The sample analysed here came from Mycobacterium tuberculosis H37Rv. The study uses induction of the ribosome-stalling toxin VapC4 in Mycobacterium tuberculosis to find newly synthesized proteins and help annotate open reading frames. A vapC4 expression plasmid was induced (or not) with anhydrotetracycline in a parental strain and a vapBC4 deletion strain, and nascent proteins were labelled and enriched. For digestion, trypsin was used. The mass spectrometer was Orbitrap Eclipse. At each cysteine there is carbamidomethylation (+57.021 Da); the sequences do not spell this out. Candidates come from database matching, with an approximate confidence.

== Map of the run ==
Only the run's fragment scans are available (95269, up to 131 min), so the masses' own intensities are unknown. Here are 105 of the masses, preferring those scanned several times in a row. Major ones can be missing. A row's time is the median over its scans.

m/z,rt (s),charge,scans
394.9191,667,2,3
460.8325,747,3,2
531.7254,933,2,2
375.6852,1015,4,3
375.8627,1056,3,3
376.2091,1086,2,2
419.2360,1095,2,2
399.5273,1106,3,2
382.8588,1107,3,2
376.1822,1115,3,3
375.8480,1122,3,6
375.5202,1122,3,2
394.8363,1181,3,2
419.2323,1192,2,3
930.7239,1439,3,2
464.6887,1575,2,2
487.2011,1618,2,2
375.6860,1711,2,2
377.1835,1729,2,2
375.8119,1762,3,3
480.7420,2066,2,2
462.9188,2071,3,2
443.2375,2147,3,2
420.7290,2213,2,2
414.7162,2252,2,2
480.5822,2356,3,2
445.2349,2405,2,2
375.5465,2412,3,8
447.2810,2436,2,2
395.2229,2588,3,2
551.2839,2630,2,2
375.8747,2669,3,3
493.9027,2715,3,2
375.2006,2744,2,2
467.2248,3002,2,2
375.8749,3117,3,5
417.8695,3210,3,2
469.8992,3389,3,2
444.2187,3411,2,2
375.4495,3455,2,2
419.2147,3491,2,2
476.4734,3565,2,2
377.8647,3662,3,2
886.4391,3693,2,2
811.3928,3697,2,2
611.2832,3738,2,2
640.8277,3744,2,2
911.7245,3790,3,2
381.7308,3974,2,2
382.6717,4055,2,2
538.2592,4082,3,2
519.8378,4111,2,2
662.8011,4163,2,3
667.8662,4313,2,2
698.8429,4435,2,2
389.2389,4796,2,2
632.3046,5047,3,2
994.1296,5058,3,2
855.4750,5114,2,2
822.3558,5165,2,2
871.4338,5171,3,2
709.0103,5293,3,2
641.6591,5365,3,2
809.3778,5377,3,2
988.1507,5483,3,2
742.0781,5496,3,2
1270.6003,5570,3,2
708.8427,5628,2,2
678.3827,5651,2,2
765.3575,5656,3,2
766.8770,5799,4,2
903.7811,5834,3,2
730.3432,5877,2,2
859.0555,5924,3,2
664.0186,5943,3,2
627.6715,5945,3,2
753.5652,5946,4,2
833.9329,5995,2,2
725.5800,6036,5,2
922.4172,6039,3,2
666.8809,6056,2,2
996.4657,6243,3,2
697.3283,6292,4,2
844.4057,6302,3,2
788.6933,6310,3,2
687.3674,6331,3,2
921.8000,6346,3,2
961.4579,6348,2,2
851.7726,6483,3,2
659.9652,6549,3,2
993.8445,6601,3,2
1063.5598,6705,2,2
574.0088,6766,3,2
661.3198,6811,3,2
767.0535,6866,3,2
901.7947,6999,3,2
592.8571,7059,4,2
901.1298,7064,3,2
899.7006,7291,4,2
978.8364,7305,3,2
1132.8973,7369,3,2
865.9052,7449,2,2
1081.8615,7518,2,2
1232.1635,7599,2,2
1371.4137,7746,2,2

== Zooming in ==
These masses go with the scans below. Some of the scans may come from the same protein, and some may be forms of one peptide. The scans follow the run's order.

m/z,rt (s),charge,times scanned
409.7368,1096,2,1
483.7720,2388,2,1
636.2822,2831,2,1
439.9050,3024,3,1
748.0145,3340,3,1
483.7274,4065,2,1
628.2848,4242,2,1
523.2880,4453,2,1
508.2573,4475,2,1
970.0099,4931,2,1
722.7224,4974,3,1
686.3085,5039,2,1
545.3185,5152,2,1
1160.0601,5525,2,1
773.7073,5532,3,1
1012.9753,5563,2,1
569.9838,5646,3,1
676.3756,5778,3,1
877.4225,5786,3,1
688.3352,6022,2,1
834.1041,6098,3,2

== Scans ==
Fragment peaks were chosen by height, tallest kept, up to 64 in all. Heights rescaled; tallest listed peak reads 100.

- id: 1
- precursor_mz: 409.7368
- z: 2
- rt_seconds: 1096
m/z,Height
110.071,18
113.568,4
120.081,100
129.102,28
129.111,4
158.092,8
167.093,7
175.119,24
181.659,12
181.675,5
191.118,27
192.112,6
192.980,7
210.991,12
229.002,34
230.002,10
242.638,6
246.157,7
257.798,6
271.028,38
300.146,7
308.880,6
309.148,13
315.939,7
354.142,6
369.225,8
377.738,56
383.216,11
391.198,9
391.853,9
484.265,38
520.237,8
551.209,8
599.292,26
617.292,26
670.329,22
Leading candidate: not identified

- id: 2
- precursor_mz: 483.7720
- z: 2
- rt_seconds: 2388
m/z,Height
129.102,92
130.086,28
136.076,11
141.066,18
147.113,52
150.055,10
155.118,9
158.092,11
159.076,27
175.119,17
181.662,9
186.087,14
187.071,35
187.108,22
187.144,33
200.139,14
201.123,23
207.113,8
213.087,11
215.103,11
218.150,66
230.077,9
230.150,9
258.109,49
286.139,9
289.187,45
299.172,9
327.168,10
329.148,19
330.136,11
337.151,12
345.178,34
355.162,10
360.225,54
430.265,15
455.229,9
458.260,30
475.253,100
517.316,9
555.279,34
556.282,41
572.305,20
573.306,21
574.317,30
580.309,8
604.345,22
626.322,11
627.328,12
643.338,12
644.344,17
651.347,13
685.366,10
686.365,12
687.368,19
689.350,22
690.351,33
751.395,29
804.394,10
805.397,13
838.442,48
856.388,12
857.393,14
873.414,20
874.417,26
Leading candidate: KSFSIAGTR (90%)
Matched peaks: 175.119 -> y1; 517.316 -> y5; 604.345 -> y6; 838.442 -> y8; 158.092 -> y1-NH3; 475.253 -> p-NH3++
Probably co-isolated: KTDLNANDVDAAAK (3+), giving 147.113 -> y1; 218.150 -> y2; 230.150 -> b2; 289.187 -> y3; 345.178 -> b3; 360.225 -> y4; 458.260 -> b4; 572.305 -> b5; 574.317 -> y6; 643.338 -> b6; 689.350 -> y7

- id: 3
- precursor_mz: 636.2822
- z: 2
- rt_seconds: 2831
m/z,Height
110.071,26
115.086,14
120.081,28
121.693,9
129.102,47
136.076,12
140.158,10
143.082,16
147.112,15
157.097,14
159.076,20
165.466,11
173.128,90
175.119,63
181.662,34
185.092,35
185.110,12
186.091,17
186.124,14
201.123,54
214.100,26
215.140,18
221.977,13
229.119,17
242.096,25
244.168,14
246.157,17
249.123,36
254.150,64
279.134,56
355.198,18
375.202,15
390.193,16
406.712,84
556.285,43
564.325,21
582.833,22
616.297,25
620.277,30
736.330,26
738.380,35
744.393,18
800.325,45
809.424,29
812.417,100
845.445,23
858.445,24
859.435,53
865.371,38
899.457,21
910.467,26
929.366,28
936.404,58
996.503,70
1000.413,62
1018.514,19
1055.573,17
Leading candidate: ASLAEYM[Oxidation]DAER (99%)
Matched peaks: 175.119 -> y1; 375.202 -> y3; 800.325 -> y6; 929.366 -> y7; 1000.413 -> y8; 159.076 -> b2; 736.330 -> y6-CH4SO; 865.371 -> y7-CH4SO; 936.404 -> y8-CH4SO; 254.150 -> b3-H2O; 244.168 -> a3; 136.076 -> Y immonium

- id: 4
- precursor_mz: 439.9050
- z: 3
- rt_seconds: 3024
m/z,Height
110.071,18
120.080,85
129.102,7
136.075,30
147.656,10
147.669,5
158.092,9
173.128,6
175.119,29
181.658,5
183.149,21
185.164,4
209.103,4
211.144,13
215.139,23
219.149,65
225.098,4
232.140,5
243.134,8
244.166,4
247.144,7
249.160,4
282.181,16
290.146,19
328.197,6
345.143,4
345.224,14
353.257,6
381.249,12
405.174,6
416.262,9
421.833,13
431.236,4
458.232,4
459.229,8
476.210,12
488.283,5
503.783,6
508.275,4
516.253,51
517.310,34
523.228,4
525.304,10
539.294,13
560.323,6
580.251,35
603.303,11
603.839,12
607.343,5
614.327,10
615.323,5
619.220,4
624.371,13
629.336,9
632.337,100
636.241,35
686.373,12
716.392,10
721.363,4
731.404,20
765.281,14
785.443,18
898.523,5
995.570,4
Leading candidate: DKPLAVIGGSM[Oxidation]GR picked at isotope +1 (90%)
Matched peaks: 175.119 -> y1; 232.140 -> y2; 523.228 -> y5; 580.251 -> y6; 525.304 -> b5; 624.371 -> b6; 158.092 -> y1-NH3; 459.229 -> y5-CH4SO; 516.253 -> y6-CH4SO; 629.336 -> y7-CH4SO; 508.275 -> b5-NH3; 607.343 -> b6-NH3

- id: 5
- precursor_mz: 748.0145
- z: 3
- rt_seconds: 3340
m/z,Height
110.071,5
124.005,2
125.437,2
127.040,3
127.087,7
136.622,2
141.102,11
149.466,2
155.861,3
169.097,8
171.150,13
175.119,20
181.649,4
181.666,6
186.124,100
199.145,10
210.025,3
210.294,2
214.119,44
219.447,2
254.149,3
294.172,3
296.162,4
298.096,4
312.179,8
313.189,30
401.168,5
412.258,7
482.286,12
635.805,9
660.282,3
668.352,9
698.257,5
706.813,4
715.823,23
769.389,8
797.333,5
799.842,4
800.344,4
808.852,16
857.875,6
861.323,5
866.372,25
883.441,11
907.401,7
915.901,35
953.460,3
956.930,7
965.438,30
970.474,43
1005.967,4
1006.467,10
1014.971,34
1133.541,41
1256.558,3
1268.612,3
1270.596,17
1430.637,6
Leading candidate: NVVVVDADCHYSNTGEGLHR (99%)
Matched peaks: 175.119 -> y1; 312.179 -> y2; 482.286 -> y4; 668.352 -> y6; 769.389 -> y7; 883.441 -> y8; 970.474 -> y9; 1133.541 -> y10; 1270.596 -> y11; 635.805 -> y11++; 1430.637 -> y12; 715.823 -> y12++; 808.852 -> y14++; 866.372 -> y15++; 915.901 -> y16++; 965.438 -> y17++; 1014.971 -> y18++; 214.119 -> b2; 313.189 -> b3; 412.258 -> b4; 953.460 -> y9-NH3; 706.813 -> y12-H2O++; 799.842 -> y14-H2O++; 800.344 -> y14-NH3++; 907.401 -> y16-NH3++; 1005.967 -> y18-H2O++; 1006.467 -> y18-NH3++; 296.162 -> b3-NH3; 956.930 -> b18-H2O++; 186.124 -> a2; 171.150 -> int VV-CO; 199.145 -> int VV; 298.096 -> int CH; 401.168 -> int VDAD; 110.071 -> H immonium

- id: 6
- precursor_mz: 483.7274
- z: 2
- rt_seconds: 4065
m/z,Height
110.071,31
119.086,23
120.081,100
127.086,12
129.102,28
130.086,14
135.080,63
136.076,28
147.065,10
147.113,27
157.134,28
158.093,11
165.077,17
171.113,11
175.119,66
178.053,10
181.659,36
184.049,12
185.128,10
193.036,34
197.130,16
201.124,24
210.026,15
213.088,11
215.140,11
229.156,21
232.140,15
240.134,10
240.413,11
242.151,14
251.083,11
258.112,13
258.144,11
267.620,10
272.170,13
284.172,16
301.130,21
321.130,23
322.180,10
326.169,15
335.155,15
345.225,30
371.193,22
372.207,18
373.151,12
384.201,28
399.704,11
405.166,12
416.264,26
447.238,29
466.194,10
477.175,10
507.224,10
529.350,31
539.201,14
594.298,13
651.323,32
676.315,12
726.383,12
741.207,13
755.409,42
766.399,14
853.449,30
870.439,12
Leading candidate: [Gln->pyro-Glu]-QGFGFYHK (99%)
Matched peaks: 147.113 -> y1; 284.172 -> y2; 447.238 -> y3; 594.298 -> y4; 651.323 -> y5; 326.169 -> y5++; 399.704 -> y6++; 373.151 -> b4; 129.102 -> y1-H2O; 130.086 -> y1-NH3; 110.071 -> H immonium; 120.081 -> F immonium; 136.076 -> Y immonium

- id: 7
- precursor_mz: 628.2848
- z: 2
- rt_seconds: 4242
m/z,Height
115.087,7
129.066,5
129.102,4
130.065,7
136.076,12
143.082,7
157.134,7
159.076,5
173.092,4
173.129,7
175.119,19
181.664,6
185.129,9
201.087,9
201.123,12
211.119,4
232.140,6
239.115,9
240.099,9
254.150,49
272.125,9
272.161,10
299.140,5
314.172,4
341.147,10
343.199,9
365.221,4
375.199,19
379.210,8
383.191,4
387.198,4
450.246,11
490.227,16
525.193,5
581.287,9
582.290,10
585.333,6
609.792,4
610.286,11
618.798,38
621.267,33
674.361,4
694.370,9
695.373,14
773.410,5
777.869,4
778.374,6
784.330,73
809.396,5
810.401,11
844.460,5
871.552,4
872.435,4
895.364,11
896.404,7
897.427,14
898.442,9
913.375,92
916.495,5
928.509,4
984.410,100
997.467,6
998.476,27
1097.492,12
Compared with scan 3, the neutral mass is about 15.99 Da lighter. Recurring here: that scan's b2, y1 and y3. Shifted by that mass: scan 3's y6 to 784.330, y7 to 913.375, y8 to 984.410.
Leading candidate: ASLAEYMDAER (99%)
Matched peaks: 175.119 -> y1; 375.199 -> y3; 490.227 -> y4; 621.267 -> y5; 784.330 -> y6; 913.375 -> y7; 984.410 -> y8; 1097.492 -> y9; 159.076 -> b2; 272.161 -> b3; 343.199 -> b4; 895.364 -> y7-H2O; 254.150 -> b3-H2O; 157.134 -> int LA-CO; 173.092 -> int AE-CO; 173.129 -> int SL-CO; 185.129 -> int LA; 201.087 -> int AE; 201.123 -> int SL; 314.172 -> int LAE; 136.076 -> Y immonium
Probably co-isolated: QQTSDLMAFGR (2+), giving 232.140 -> y2; 379.210 -> y3; 450.246 -> y4; 581.287 -> y5; 694.370 -> y6; 809.396 -> y7

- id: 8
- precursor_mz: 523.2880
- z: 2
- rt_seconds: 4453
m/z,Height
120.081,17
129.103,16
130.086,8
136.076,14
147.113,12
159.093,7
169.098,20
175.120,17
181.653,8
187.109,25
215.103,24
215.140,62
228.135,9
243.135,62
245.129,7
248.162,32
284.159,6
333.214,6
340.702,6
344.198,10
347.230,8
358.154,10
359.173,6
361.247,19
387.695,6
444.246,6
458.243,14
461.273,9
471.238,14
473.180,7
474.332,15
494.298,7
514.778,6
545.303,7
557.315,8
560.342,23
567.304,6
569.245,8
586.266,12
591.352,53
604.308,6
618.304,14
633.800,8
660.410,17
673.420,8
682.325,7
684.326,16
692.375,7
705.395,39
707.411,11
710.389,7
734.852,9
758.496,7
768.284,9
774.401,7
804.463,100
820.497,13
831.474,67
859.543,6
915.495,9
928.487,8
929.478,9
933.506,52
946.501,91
Leading candidate: VDGNWLITK (99%)
Matched peaks: 147.113 -> y1; 248.162 -> y2; 361.247 -> y3; 474.332 -> y4; 660.410 -> y5; 831.474 -> y7; 946.501 -> y8; 215.103 -> b2; 129.103 -> y1-H2O; 130.086 -> y1-NH3; 928.487 -> y8-H2O; 929.478 -> y8-NH3; 187.109 -> a2; 514.778 -> p-NH3++; 358.154 -> int GNW; 471.238 -> int GNWL; 473.180 -> int DGNW; 159.093 -> W immonium
Probably co-isolated: IEVNPFVTK (2+), giving 243.135 -> b2; 347.230 -> y3; 494.298 -> y4; 591.352 -> y5; 705.395 -> y6; 804.463 -> y7; 933.506 -> y8

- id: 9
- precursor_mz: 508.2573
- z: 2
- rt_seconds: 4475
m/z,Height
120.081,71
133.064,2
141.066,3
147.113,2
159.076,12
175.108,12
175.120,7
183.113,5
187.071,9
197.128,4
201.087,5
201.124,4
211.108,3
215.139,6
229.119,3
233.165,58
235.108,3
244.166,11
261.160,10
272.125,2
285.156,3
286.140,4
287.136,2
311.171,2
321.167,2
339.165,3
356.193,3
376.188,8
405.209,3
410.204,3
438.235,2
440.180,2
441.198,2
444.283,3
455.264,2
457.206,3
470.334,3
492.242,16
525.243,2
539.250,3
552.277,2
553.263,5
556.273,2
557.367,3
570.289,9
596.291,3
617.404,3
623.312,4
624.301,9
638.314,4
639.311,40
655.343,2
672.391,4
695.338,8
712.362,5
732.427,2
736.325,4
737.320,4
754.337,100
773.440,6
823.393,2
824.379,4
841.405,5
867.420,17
Leading candidate: DAVGNLAAEVG (99%)
Matched peaks: 175.108 -> y2; 187.071 -> b2; 286.140 -> b3; 457.206 -> b5; 570.289 -> b6; 712.362 -> b8; 841.405 -> b9; 655.343 -> y7-H2O; 440.180 -> b5-NH3; 552.277 -> b6-H2O; 553.263 -> b6-NH3; 623.312 -> b7-H2O; 624.301 -> b7-NH3; 695.338 -> b8-NH3; 823.393 -> b9-H2O; 824.379 -> b9-NH3; 159.076 -> a2
Probably co-isolated: FLDFSTER (2+), giving 175.120 -> y1; 261.160 -> b2; 376.188 -> b3; 405.209 -> y3; 492.242 -> y4; 639.311 -> y5; 754.337 -> y6; 867.420 -> y7

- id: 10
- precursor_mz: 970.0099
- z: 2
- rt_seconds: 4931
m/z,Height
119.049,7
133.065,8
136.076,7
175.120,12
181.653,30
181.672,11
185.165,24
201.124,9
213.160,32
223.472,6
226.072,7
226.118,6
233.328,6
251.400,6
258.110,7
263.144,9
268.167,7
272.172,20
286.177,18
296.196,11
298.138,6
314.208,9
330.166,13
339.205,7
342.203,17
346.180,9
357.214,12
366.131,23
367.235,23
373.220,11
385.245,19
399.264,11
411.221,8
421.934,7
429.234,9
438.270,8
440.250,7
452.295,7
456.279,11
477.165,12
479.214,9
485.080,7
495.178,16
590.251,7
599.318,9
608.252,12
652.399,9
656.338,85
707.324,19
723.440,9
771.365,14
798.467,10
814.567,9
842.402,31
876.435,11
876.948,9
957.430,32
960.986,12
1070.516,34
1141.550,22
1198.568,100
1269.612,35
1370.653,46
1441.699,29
Leading candidate: IVTALATAGAIDADGPETPR (99%)
Matched peaks: 175.120 -> y1; 272.172 -> y2; 373.220 -> y3; 599.318 -> y5; 656.338 -> y6; 771.365 -> y7; 842.402 -> y8; 957.430 -> y9; 1070.516 -> y10; 1141.550 -> y11; 1198.568 -> y12; 1269.612 -> y13; 1370.653 -> y14; 1441.699 -> y15; 213.160 -> b2; 314.208 -> b3; 385.245 -> b4; 798.467 -> b9; 296.196 -> b3-H2O; 367.235 -> b4-H2O; 652.399 -> b7-H2O; 723.440 -> b8-H2O; 185.165 -> a2; 201.124 -> int VT; 268.167 -> int TAL-H2O; 286.177 -> int TAL; 357.214 -> int TALA

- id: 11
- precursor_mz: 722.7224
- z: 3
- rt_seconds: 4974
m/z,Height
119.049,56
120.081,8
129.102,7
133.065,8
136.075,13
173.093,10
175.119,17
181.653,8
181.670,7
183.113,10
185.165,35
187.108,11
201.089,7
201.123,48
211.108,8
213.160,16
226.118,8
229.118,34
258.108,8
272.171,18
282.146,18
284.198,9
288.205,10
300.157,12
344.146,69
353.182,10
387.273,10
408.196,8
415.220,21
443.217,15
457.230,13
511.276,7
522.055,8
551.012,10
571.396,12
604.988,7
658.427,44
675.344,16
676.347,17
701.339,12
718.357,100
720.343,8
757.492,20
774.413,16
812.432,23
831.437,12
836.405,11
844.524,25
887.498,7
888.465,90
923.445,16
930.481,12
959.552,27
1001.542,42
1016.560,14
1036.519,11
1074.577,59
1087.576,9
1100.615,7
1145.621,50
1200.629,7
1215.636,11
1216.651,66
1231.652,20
Leading candidate: VISNGAPLAAANGVHTFATTPR picked at isotope +1 (70%)
Matched peaks: 175.119 -> y1; 272.171 -> y2; 930.481 -> y8; 812.432 -> y16++; 213.160 -> b2; 675.344 -> y6-NH3; 457.230 -> y8-NH3++; 888.465 -> b19-NH3++; 185.165 -> a2; 120.081 -> F immonium; 676.347 -> y6-NH3 iso1

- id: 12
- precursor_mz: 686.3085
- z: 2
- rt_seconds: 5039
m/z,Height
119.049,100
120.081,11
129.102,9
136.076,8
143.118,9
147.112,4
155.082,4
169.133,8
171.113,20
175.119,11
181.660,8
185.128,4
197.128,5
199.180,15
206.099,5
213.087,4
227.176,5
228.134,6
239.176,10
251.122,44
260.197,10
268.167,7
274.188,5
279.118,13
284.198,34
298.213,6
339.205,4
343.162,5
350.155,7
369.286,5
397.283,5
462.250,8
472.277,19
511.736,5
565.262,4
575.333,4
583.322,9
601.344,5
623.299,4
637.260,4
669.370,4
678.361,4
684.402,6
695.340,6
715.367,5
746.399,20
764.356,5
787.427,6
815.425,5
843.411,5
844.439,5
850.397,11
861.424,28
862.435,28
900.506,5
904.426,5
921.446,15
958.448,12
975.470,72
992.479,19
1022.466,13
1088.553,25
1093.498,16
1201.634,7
Leading candidate: MFACFDQPDLK (99%)
Matched peaks: 147.112 -> y1; 260.197 -> y2; 472.277 -> y4; 715.367 -> y6; 862.435 -> y7; 1022.466 -> y8; 511.736 -> y8++; 1093.498 -> y9; 279.118 -> b2; 350.155 -> b3; 129.102 -> y1-H2O; 251.122 -> a2; 120.081 -> F immonium

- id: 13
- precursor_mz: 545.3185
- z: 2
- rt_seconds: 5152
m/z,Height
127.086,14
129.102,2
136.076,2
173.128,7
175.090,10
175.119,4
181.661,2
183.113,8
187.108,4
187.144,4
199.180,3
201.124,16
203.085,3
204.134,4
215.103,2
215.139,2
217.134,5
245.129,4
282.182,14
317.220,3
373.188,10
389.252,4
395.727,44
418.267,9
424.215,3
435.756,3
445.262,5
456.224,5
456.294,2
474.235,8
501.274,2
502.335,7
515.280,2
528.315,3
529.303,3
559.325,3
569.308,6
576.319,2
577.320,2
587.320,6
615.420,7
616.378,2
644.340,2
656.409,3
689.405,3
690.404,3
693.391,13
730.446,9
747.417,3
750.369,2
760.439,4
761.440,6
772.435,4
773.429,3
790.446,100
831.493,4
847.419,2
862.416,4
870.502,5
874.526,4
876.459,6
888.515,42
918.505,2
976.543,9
Leading candidate: LSVPFQTLGK (99%)
Matched peaks: 204.134 -> y2; 317.220 -> y3; 418.267 -> y4; 693.391 -> y6; 790.446 -> y7; 395.727 -> y7++; 445.262 -> y8++; 976.543 -> y9; 201.124 -> b2; 129.102 -> y1-H2O; 187.108 -> y2-NH3; 528.315 -> y5-H2O; 529.303 -> y5-NH3; 772.435 -> y7-H2O; 183.113 -> b2-H2O; 282.182 -> b3-H2O; 173.128 -> a2; 187.144 -> int TL-CO; 215.139 -> int TL; 217.134 -> int PF-CO; 245.129 -> int PF; 373.188 -> int PFQ; 474.235 -> int PFQT; 587.320 -> int PFQTL; 644.340 -> int PFQTLG
Probably co-isolated: AMGTDLLTIR (2+), giving 175.119 -> y1; 203.085 -> b2; 389.252 -> y3; 502.335 -> y4; 615.420 -> y5; 730.446 -> y6; 831.493 -> y7; 888.515 -> y8

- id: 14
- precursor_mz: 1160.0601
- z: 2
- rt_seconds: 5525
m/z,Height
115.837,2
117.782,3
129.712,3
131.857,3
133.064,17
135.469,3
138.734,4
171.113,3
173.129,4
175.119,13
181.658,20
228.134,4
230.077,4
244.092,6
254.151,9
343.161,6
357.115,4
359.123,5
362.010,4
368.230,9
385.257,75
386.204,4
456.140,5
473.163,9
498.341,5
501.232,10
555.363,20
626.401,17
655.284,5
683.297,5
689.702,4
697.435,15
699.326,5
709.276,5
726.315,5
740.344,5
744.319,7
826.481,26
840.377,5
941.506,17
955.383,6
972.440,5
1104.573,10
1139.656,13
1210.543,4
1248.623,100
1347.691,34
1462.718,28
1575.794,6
Leading candidate: ASLNDQDLDVSGYDEAAGIPLR (99%)
Matched peaks: 175.119 -> y1; 385.257 -> y3; 498.341 -> y4; 555.363 -> y5; 626.401 -> y6; 697.435 -> y7; 826.481 -> y8; 941.506 -> y9; 1104.573 -> y10; 1248.623 -> y12; 1347.691 -> y13; 1462.718 -> y14; 1575.794 -> y15; 386.204 -> b4; 501.232 -> b5; 744.319 -> b7; 972.440 -> b9; 368.230 -> y3-NH3; 254.151 -> b3-H2O; 726.315 -> b7-H2O; 840.377 -> b8-NH3; 171.113 -> int GI; 228.134 -> int LN; 230.077 -> int ND; 244.092 -> int DQ; 343.161 -> int LND; 359.123 -> int DQD; 473.163 -> int NDQD

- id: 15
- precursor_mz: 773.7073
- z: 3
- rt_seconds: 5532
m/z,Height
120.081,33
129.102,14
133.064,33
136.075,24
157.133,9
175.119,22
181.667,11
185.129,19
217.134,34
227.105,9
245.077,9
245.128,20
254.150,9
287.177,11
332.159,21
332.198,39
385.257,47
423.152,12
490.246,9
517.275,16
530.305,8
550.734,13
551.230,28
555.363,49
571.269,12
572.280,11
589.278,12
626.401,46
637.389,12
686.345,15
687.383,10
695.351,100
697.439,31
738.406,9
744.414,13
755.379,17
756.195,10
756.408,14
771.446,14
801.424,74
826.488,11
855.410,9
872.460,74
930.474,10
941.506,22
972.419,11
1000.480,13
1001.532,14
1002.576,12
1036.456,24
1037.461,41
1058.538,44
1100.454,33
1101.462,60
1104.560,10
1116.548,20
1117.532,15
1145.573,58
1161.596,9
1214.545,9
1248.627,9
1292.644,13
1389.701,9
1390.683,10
Same neutral mass as scan 14, at another charge and at about the same time. The peaks in common include that scan's y3, y5, y6, y7, y8, y9, y10 and y12.
Leading candidate: ASLNDQDLDVSGYDEAAGIPLR (99%)
Matched peaks: 175.119 -> y1; 385.257 -> y3; 555.363 -> y5; 626.401 -> y6; 697.439 -> y7; 826.488 -> y8; 941.506 -> y9; 1104.560 -> y10; 1161.596 -> y11; 1248.627 -> y12; 972.419 -> b9; 254.150 -> b3-H2O; 423.152 -> int SGYD; 136.075 -> Y immonium
Probably co-isolated: GVPFSWAGGGISGPTR (2+), giving 517.275 -> y5; 687.383 -> y7; 801.424 -> y9; 872.460 -> y10; 1058.538 -> y11; 1116.548 -> b12; 1145.573 -> y12; 1292.644 -> y13; 1389.701 -> y14

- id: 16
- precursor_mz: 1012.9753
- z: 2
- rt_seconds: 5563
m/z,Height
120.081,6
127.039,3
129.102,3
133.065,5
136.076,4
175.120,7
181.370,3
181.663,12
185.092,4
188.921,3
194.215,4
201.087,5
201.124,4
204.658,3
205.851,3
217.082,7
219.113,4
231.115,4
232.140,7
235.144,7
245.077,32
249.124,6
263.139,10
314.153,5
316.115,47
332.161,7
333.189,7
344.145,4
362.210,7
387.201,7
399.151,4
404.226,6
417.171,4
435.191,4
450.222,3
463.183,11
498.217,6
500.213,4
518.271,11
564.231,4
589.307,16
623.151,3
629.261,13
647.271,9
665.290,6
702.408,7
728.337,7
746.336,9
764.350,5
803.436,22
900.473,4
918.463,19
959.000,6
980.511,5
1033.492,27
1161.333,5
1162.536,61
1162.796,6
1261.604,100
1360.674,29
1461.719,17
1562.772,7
Leading candidate: DEAFTTVVEDDTLANATGR (99%)
Matched peaks: 175.120 -> y1; 232.140 -> y2; 333.189 -> y3; 404.226 -> y4; 518.271 -> y5; 589.307 -> y6; 803.436 -> y8; 918.463 -> y9; 1033.492 -> y10; 1162.536 -> y11; 1261.604 -> y12; 1360.674 -> y13; 1461.719 -> y14; 1562.772 -> y15; 245.077 -> b2; 316.115 -> b3; 463.183 -> b4; 564.231 -> b5; 764.350 -> b7; 387.201 -> y4-NH3; 647.271 -> b6-H2O; 746.336 -> b7-H2O; 217.082 -> a2; 435.191 -> a4; 201.087 -> int EA; 201.124 -> int TV; 219.113 -> int AF; 231.115 -> int FT-H2O; 249.124 -> int FT; 344.145 -> int VED; 120.081 -> F immonium

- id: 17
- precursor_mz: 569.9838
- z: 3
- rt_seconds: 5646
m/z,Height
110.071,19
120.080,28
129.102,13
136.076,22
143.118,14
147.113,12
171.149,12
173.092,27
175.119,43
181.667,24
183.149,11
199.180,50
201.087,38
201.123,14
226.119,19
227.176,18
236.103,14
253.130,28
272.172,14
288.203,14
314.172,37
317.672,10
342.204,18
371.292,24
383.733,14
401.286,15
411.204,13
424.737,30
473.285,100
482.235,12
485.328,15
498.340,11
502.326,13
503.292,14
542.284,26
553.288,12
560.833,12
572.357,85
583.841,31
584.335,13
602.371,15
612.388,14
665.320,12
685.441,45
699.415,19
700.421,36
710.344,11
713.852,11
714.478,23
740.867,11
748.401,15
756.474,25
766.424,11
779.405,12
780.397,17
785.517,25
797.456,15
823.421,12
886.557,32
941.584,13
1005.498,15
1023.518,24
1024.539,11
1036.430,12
Leading candidate: AEILDPQGQAIVGALGR (99%)
Matched peaks: 175.119 -> y1; 473.285 -> y5; 572.357 -> y6; 685.441 -> y7; 756.474 -> y8; 583.841 -> y12++; 503.292 -> y15+++; 201.087 -> b2; 314.172 -> b3; 542.284 -> b5; 1023.518 -> b10; 1005.498 -> b10-H2O; 173.092 -> a2; 342.204 -> int ILD; 482.235 -> int PQGQA

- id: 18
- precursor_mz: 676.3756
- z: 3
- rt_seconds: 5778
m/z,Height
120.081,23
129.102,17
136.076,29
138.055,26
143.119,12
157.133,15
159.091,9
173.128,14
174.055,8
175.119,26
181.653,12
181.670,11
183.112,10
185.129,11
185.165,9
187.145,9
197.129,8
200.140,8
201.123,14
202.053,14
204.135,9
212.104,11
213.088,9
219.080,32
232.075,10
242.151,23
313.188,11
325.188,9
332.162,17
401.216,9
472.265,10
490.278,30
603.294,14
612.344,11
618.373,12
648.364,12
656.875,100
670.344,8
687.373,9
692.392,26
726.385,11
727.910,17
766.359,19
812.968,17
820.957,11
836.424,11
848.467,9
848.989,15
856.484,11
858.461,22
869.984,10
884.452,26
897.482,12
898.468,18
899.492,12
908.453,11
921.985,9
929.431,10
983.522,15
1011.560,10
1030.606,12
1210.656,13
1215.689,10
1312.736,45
Leading candidate: AM[Oxidation]IAGIAAPGQGELLKPFAR (99%)
Matched peaks: 175.119 -> y1; 490.278 -> y4; 618.373 -> y5; 1030.606 -> y9; 1215.689 -> y11; 1312.736 -> y12; 656.875 -> y12++; 692.392 -> y13++; 727.910 -> y14++; 812.968 -> y16++; 219.080 -> b2; 332.162 -> b3; 472.265 -> y4-H2O; 648.364 -> y12-NH3++; 242.151 -> int IAG; 313.188 -> int AGIA; 120.081 -> F immonium

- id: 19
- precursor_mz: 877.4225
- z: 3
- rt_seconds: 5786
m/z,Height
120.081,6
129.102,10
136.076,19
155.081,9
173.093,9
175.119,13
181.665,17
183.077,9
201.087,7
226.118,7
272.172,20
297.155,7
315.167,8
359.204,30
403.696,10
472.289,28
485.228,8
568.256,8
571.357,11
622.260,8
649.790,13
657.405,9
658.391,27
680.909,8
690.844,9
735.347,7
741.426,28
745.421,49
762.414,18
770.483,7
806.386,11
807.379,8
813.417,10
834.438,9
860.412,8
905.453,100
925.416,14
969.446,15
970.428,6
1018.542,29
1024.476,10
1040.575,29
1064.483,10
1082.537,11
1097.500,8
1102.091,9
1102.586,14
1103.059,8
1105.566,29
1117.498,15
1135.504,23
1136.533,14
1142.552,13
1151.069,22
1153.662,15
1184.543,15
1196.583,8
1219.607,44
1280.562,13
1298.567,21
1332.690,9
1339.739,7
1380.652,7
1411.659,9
Leading candidate: EAEPGSDHQLAYINSLCSSVLSPR (99%)
Matched peaks: 175.119 -> y1; 272.172 -> y2; 359.204 -> y3; 472.289 -> y4; 571.357 -> y5; 658.391 -> y6; 745.421 -> y7; 905.453 -> y8; 1018.542 -> y9; 1105.566 -> y10; 1219.607 -> y11; 1332.690 -> y12; 1151.069 -> y21++; 201.087 -> b2; 1135.504 -> b11; 568.256 -> b11++; 1298.567 -> b12; 649.790 -> b12++; 1411.659 -> b13; 1136.533 -> b21++; 1142.552 -> y21-NH3++; 183.077 -> b2-H2O; 1117.498 -> b11-H2O; 1280.562 -> b12-H2O; 173.093 -> a2; 155.081 -> int PG; 297.155 -> int INS-H2O; 315.167 -> int INS; 622.260 -> int PGSDHQ; 136.076 -> Y immonium

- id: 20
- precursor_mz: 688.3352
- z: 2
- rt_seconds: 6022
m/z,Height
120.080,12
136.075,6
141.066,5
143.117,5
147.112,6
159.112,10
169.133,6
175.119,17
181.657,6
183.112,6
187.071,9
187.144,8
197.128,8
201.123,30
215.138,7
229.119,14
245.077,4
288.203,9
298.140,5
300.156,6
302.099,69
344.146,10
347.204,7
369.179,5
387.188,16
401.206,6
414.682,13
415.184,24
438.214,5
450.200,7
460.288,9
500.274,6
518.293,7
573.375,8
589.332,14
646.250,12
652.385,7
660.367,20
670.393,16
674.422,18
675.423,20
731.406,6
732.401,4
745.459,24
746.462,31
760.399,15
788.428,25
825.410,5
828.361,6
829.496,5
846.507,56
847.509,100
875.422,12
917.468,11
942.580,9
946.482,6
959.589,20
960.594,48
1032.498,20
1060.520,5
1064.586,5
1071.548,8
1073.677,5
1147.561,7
Leading candidate: DLSNWGEQWLK (90%)
Matched peaks: 147.112 -> y1; 760.399 -> y6; 946.482 -> y7; 1060.520 -> y8; 1147.561 -> y9; 229.119 -> b2; 298.140 -> b3-H2O; 201.123 -> a2
Probably co-isolated: CAAEDVVTALDEGAAATELR (3+), giving 175.119 -> y1; 288.203 -> y2; 518.293 -> y4; 589.332 -> y5; 646.250 -> b6; 660.367 -> y6; 731.406 -> y7; 788.428 -> y8; 917.468 -> y9; 1032.498 -> y10

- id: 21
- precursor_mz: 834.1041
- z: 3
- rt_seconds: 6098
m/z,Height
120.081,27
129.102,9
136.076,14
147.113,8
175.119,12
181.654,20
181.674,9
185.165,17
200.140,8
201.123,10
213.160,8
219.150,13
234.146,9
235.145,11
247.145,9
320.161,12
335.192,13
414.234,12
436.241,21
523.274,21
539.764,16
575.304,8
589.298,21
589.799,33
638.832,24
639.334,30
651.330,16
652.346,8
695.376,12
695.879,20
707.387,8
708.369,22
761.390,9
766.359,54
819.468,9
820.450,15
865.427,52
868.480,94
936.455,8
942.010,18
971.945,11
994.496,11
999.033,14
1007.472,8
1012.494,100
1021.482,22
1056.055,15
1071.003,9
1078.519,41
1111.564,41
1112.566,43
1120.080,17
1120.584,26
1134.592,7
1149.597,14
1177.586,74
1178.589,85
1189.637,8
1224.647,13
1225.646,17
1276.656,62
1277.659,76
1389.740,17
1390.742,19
Leading candidate: AAVSELHPDSAVVLVFVDQSTTSK (99%)
Matched peaks: 147.113 -> y1; 234.146 -> y2; 335.192 -> y3; 436.241 -> y4; 523.274 -> y5; 651.330 -> y6; 766.359 -> y7; 865.427 -> y8; 1012.494 -> y9; 1111.564 -> y10; 1224.647 -> y11; 708.369 -> b7; 1007.472 -> b10; 1078.519 -> b11; 539.764 -> b11++; 1177.586 -> b12; 589.298 -> b12++; 1276.656 -> b13; 638.832 -> b13++; 1389.740 -> b14; 695.376 -> b14++; 129.102 -> y1-H2O; 1149.597 -> a12; 185.165 -> int VL-CO; 213.160 -> int VL; 219.150 -> int VF-CO; 247.145 -> int VF; 120.081 -> F immonium; 639.334 -> b13++ iso1; 1112.566 -> y10 iso1; 1178.589 -> b12 iso1; 1225.646 -> y11 iso1; 1277.659 -> b13 iso1; 1390.742 -> b14 iso1

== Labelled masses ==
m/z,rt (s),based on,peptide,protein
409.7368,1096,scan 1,unlabelled,-
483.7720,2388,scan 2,KSFSIAGTR,NADPH-dependent FMN reductase-like domain-containing protein (P95105)
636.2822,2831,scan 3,ASLAEYM[Oxidation]DAER,pepN
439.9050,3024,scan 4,DKPLAVIGGSM[Oxidation]GR picked at isotope +1,NADPH-dependent FMN reductase-like domain-containing protein (P95105)
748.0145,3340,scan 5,NVVVVDADCHYSNTGEGLHR,pepN
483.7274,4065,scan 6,[Gln->pyro-Glu]-QGFGFYHK,pepN
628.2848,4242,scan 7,ASLAEYMDAER,pepN
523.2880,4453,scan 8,VDGNWLITK,Rv1362c
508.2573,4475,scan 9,DAVGNLAAEVG,NADPH-dependent FMN reductase-like domain-containing protein (P95105)
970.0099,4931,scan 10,IVTALATAGAIDADGPETPR,pepN
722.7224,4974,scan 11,VISNGAPLAAANGVHTFATTPR picked at isotope +1 (uncertain),"pepN, if the peptide is right"
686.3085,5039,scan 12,MFACFDQPDLK,pepN
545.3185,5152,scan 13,LSVPFQTLGK,NADPH-dependent FMN reductase-like domain-containing protein (P95105)
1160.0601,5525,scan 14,ASLNDQDLDVSGYDEAAGIPLR,pepN
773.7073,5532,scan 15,ASLNDQDLDVSGYDEAAGIPLR,pepN
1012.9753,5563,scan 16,DEAFTTVVEDDTLANATGR,pepN
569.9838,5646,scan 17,AEILDPQGQAIVGALGR,purS
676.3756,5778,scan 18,AM[Oxidation]IAGIAAPGQGELLKPFAR,pepN
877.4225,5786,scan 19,EAEPGSDHQLAYINSLCSSVLSPR,pepN
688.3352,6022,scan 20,DLSNWGEQWLK,pepN
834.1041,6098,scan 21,AAVSELHPDSAVVLVFVDQSTTSK,Rv1362c

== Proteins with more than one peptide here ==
- Scans 2, 4, 9 and 13: 4 peptides of NADPH-dependent FMN reductase-like domain-containing protein (Rv3054c, P95105). These scans cover residues 112-124, 136-144, 151-160 and 174-184 of its 184 residues.
- Scans 3, 5, 6, 7, 10, 12, 14, 15, 16, 18, 19 and 20: 10 peptides of Aminopeptidase N (pepN, L7N655). These scans cover residues 69-90, 96-115, 138-148, 219-229, 236-243, 436-446, 643-666, 697-716 and 747-785 of its 861 residues. Scan 11 may belong here too.
- Scans 8 and 21: 2 peptides of Uncharacterized protein Rv1362c (Rv1362c, P9WM01). These scans cover residues 166-189 and 208-216 of its 220 residues.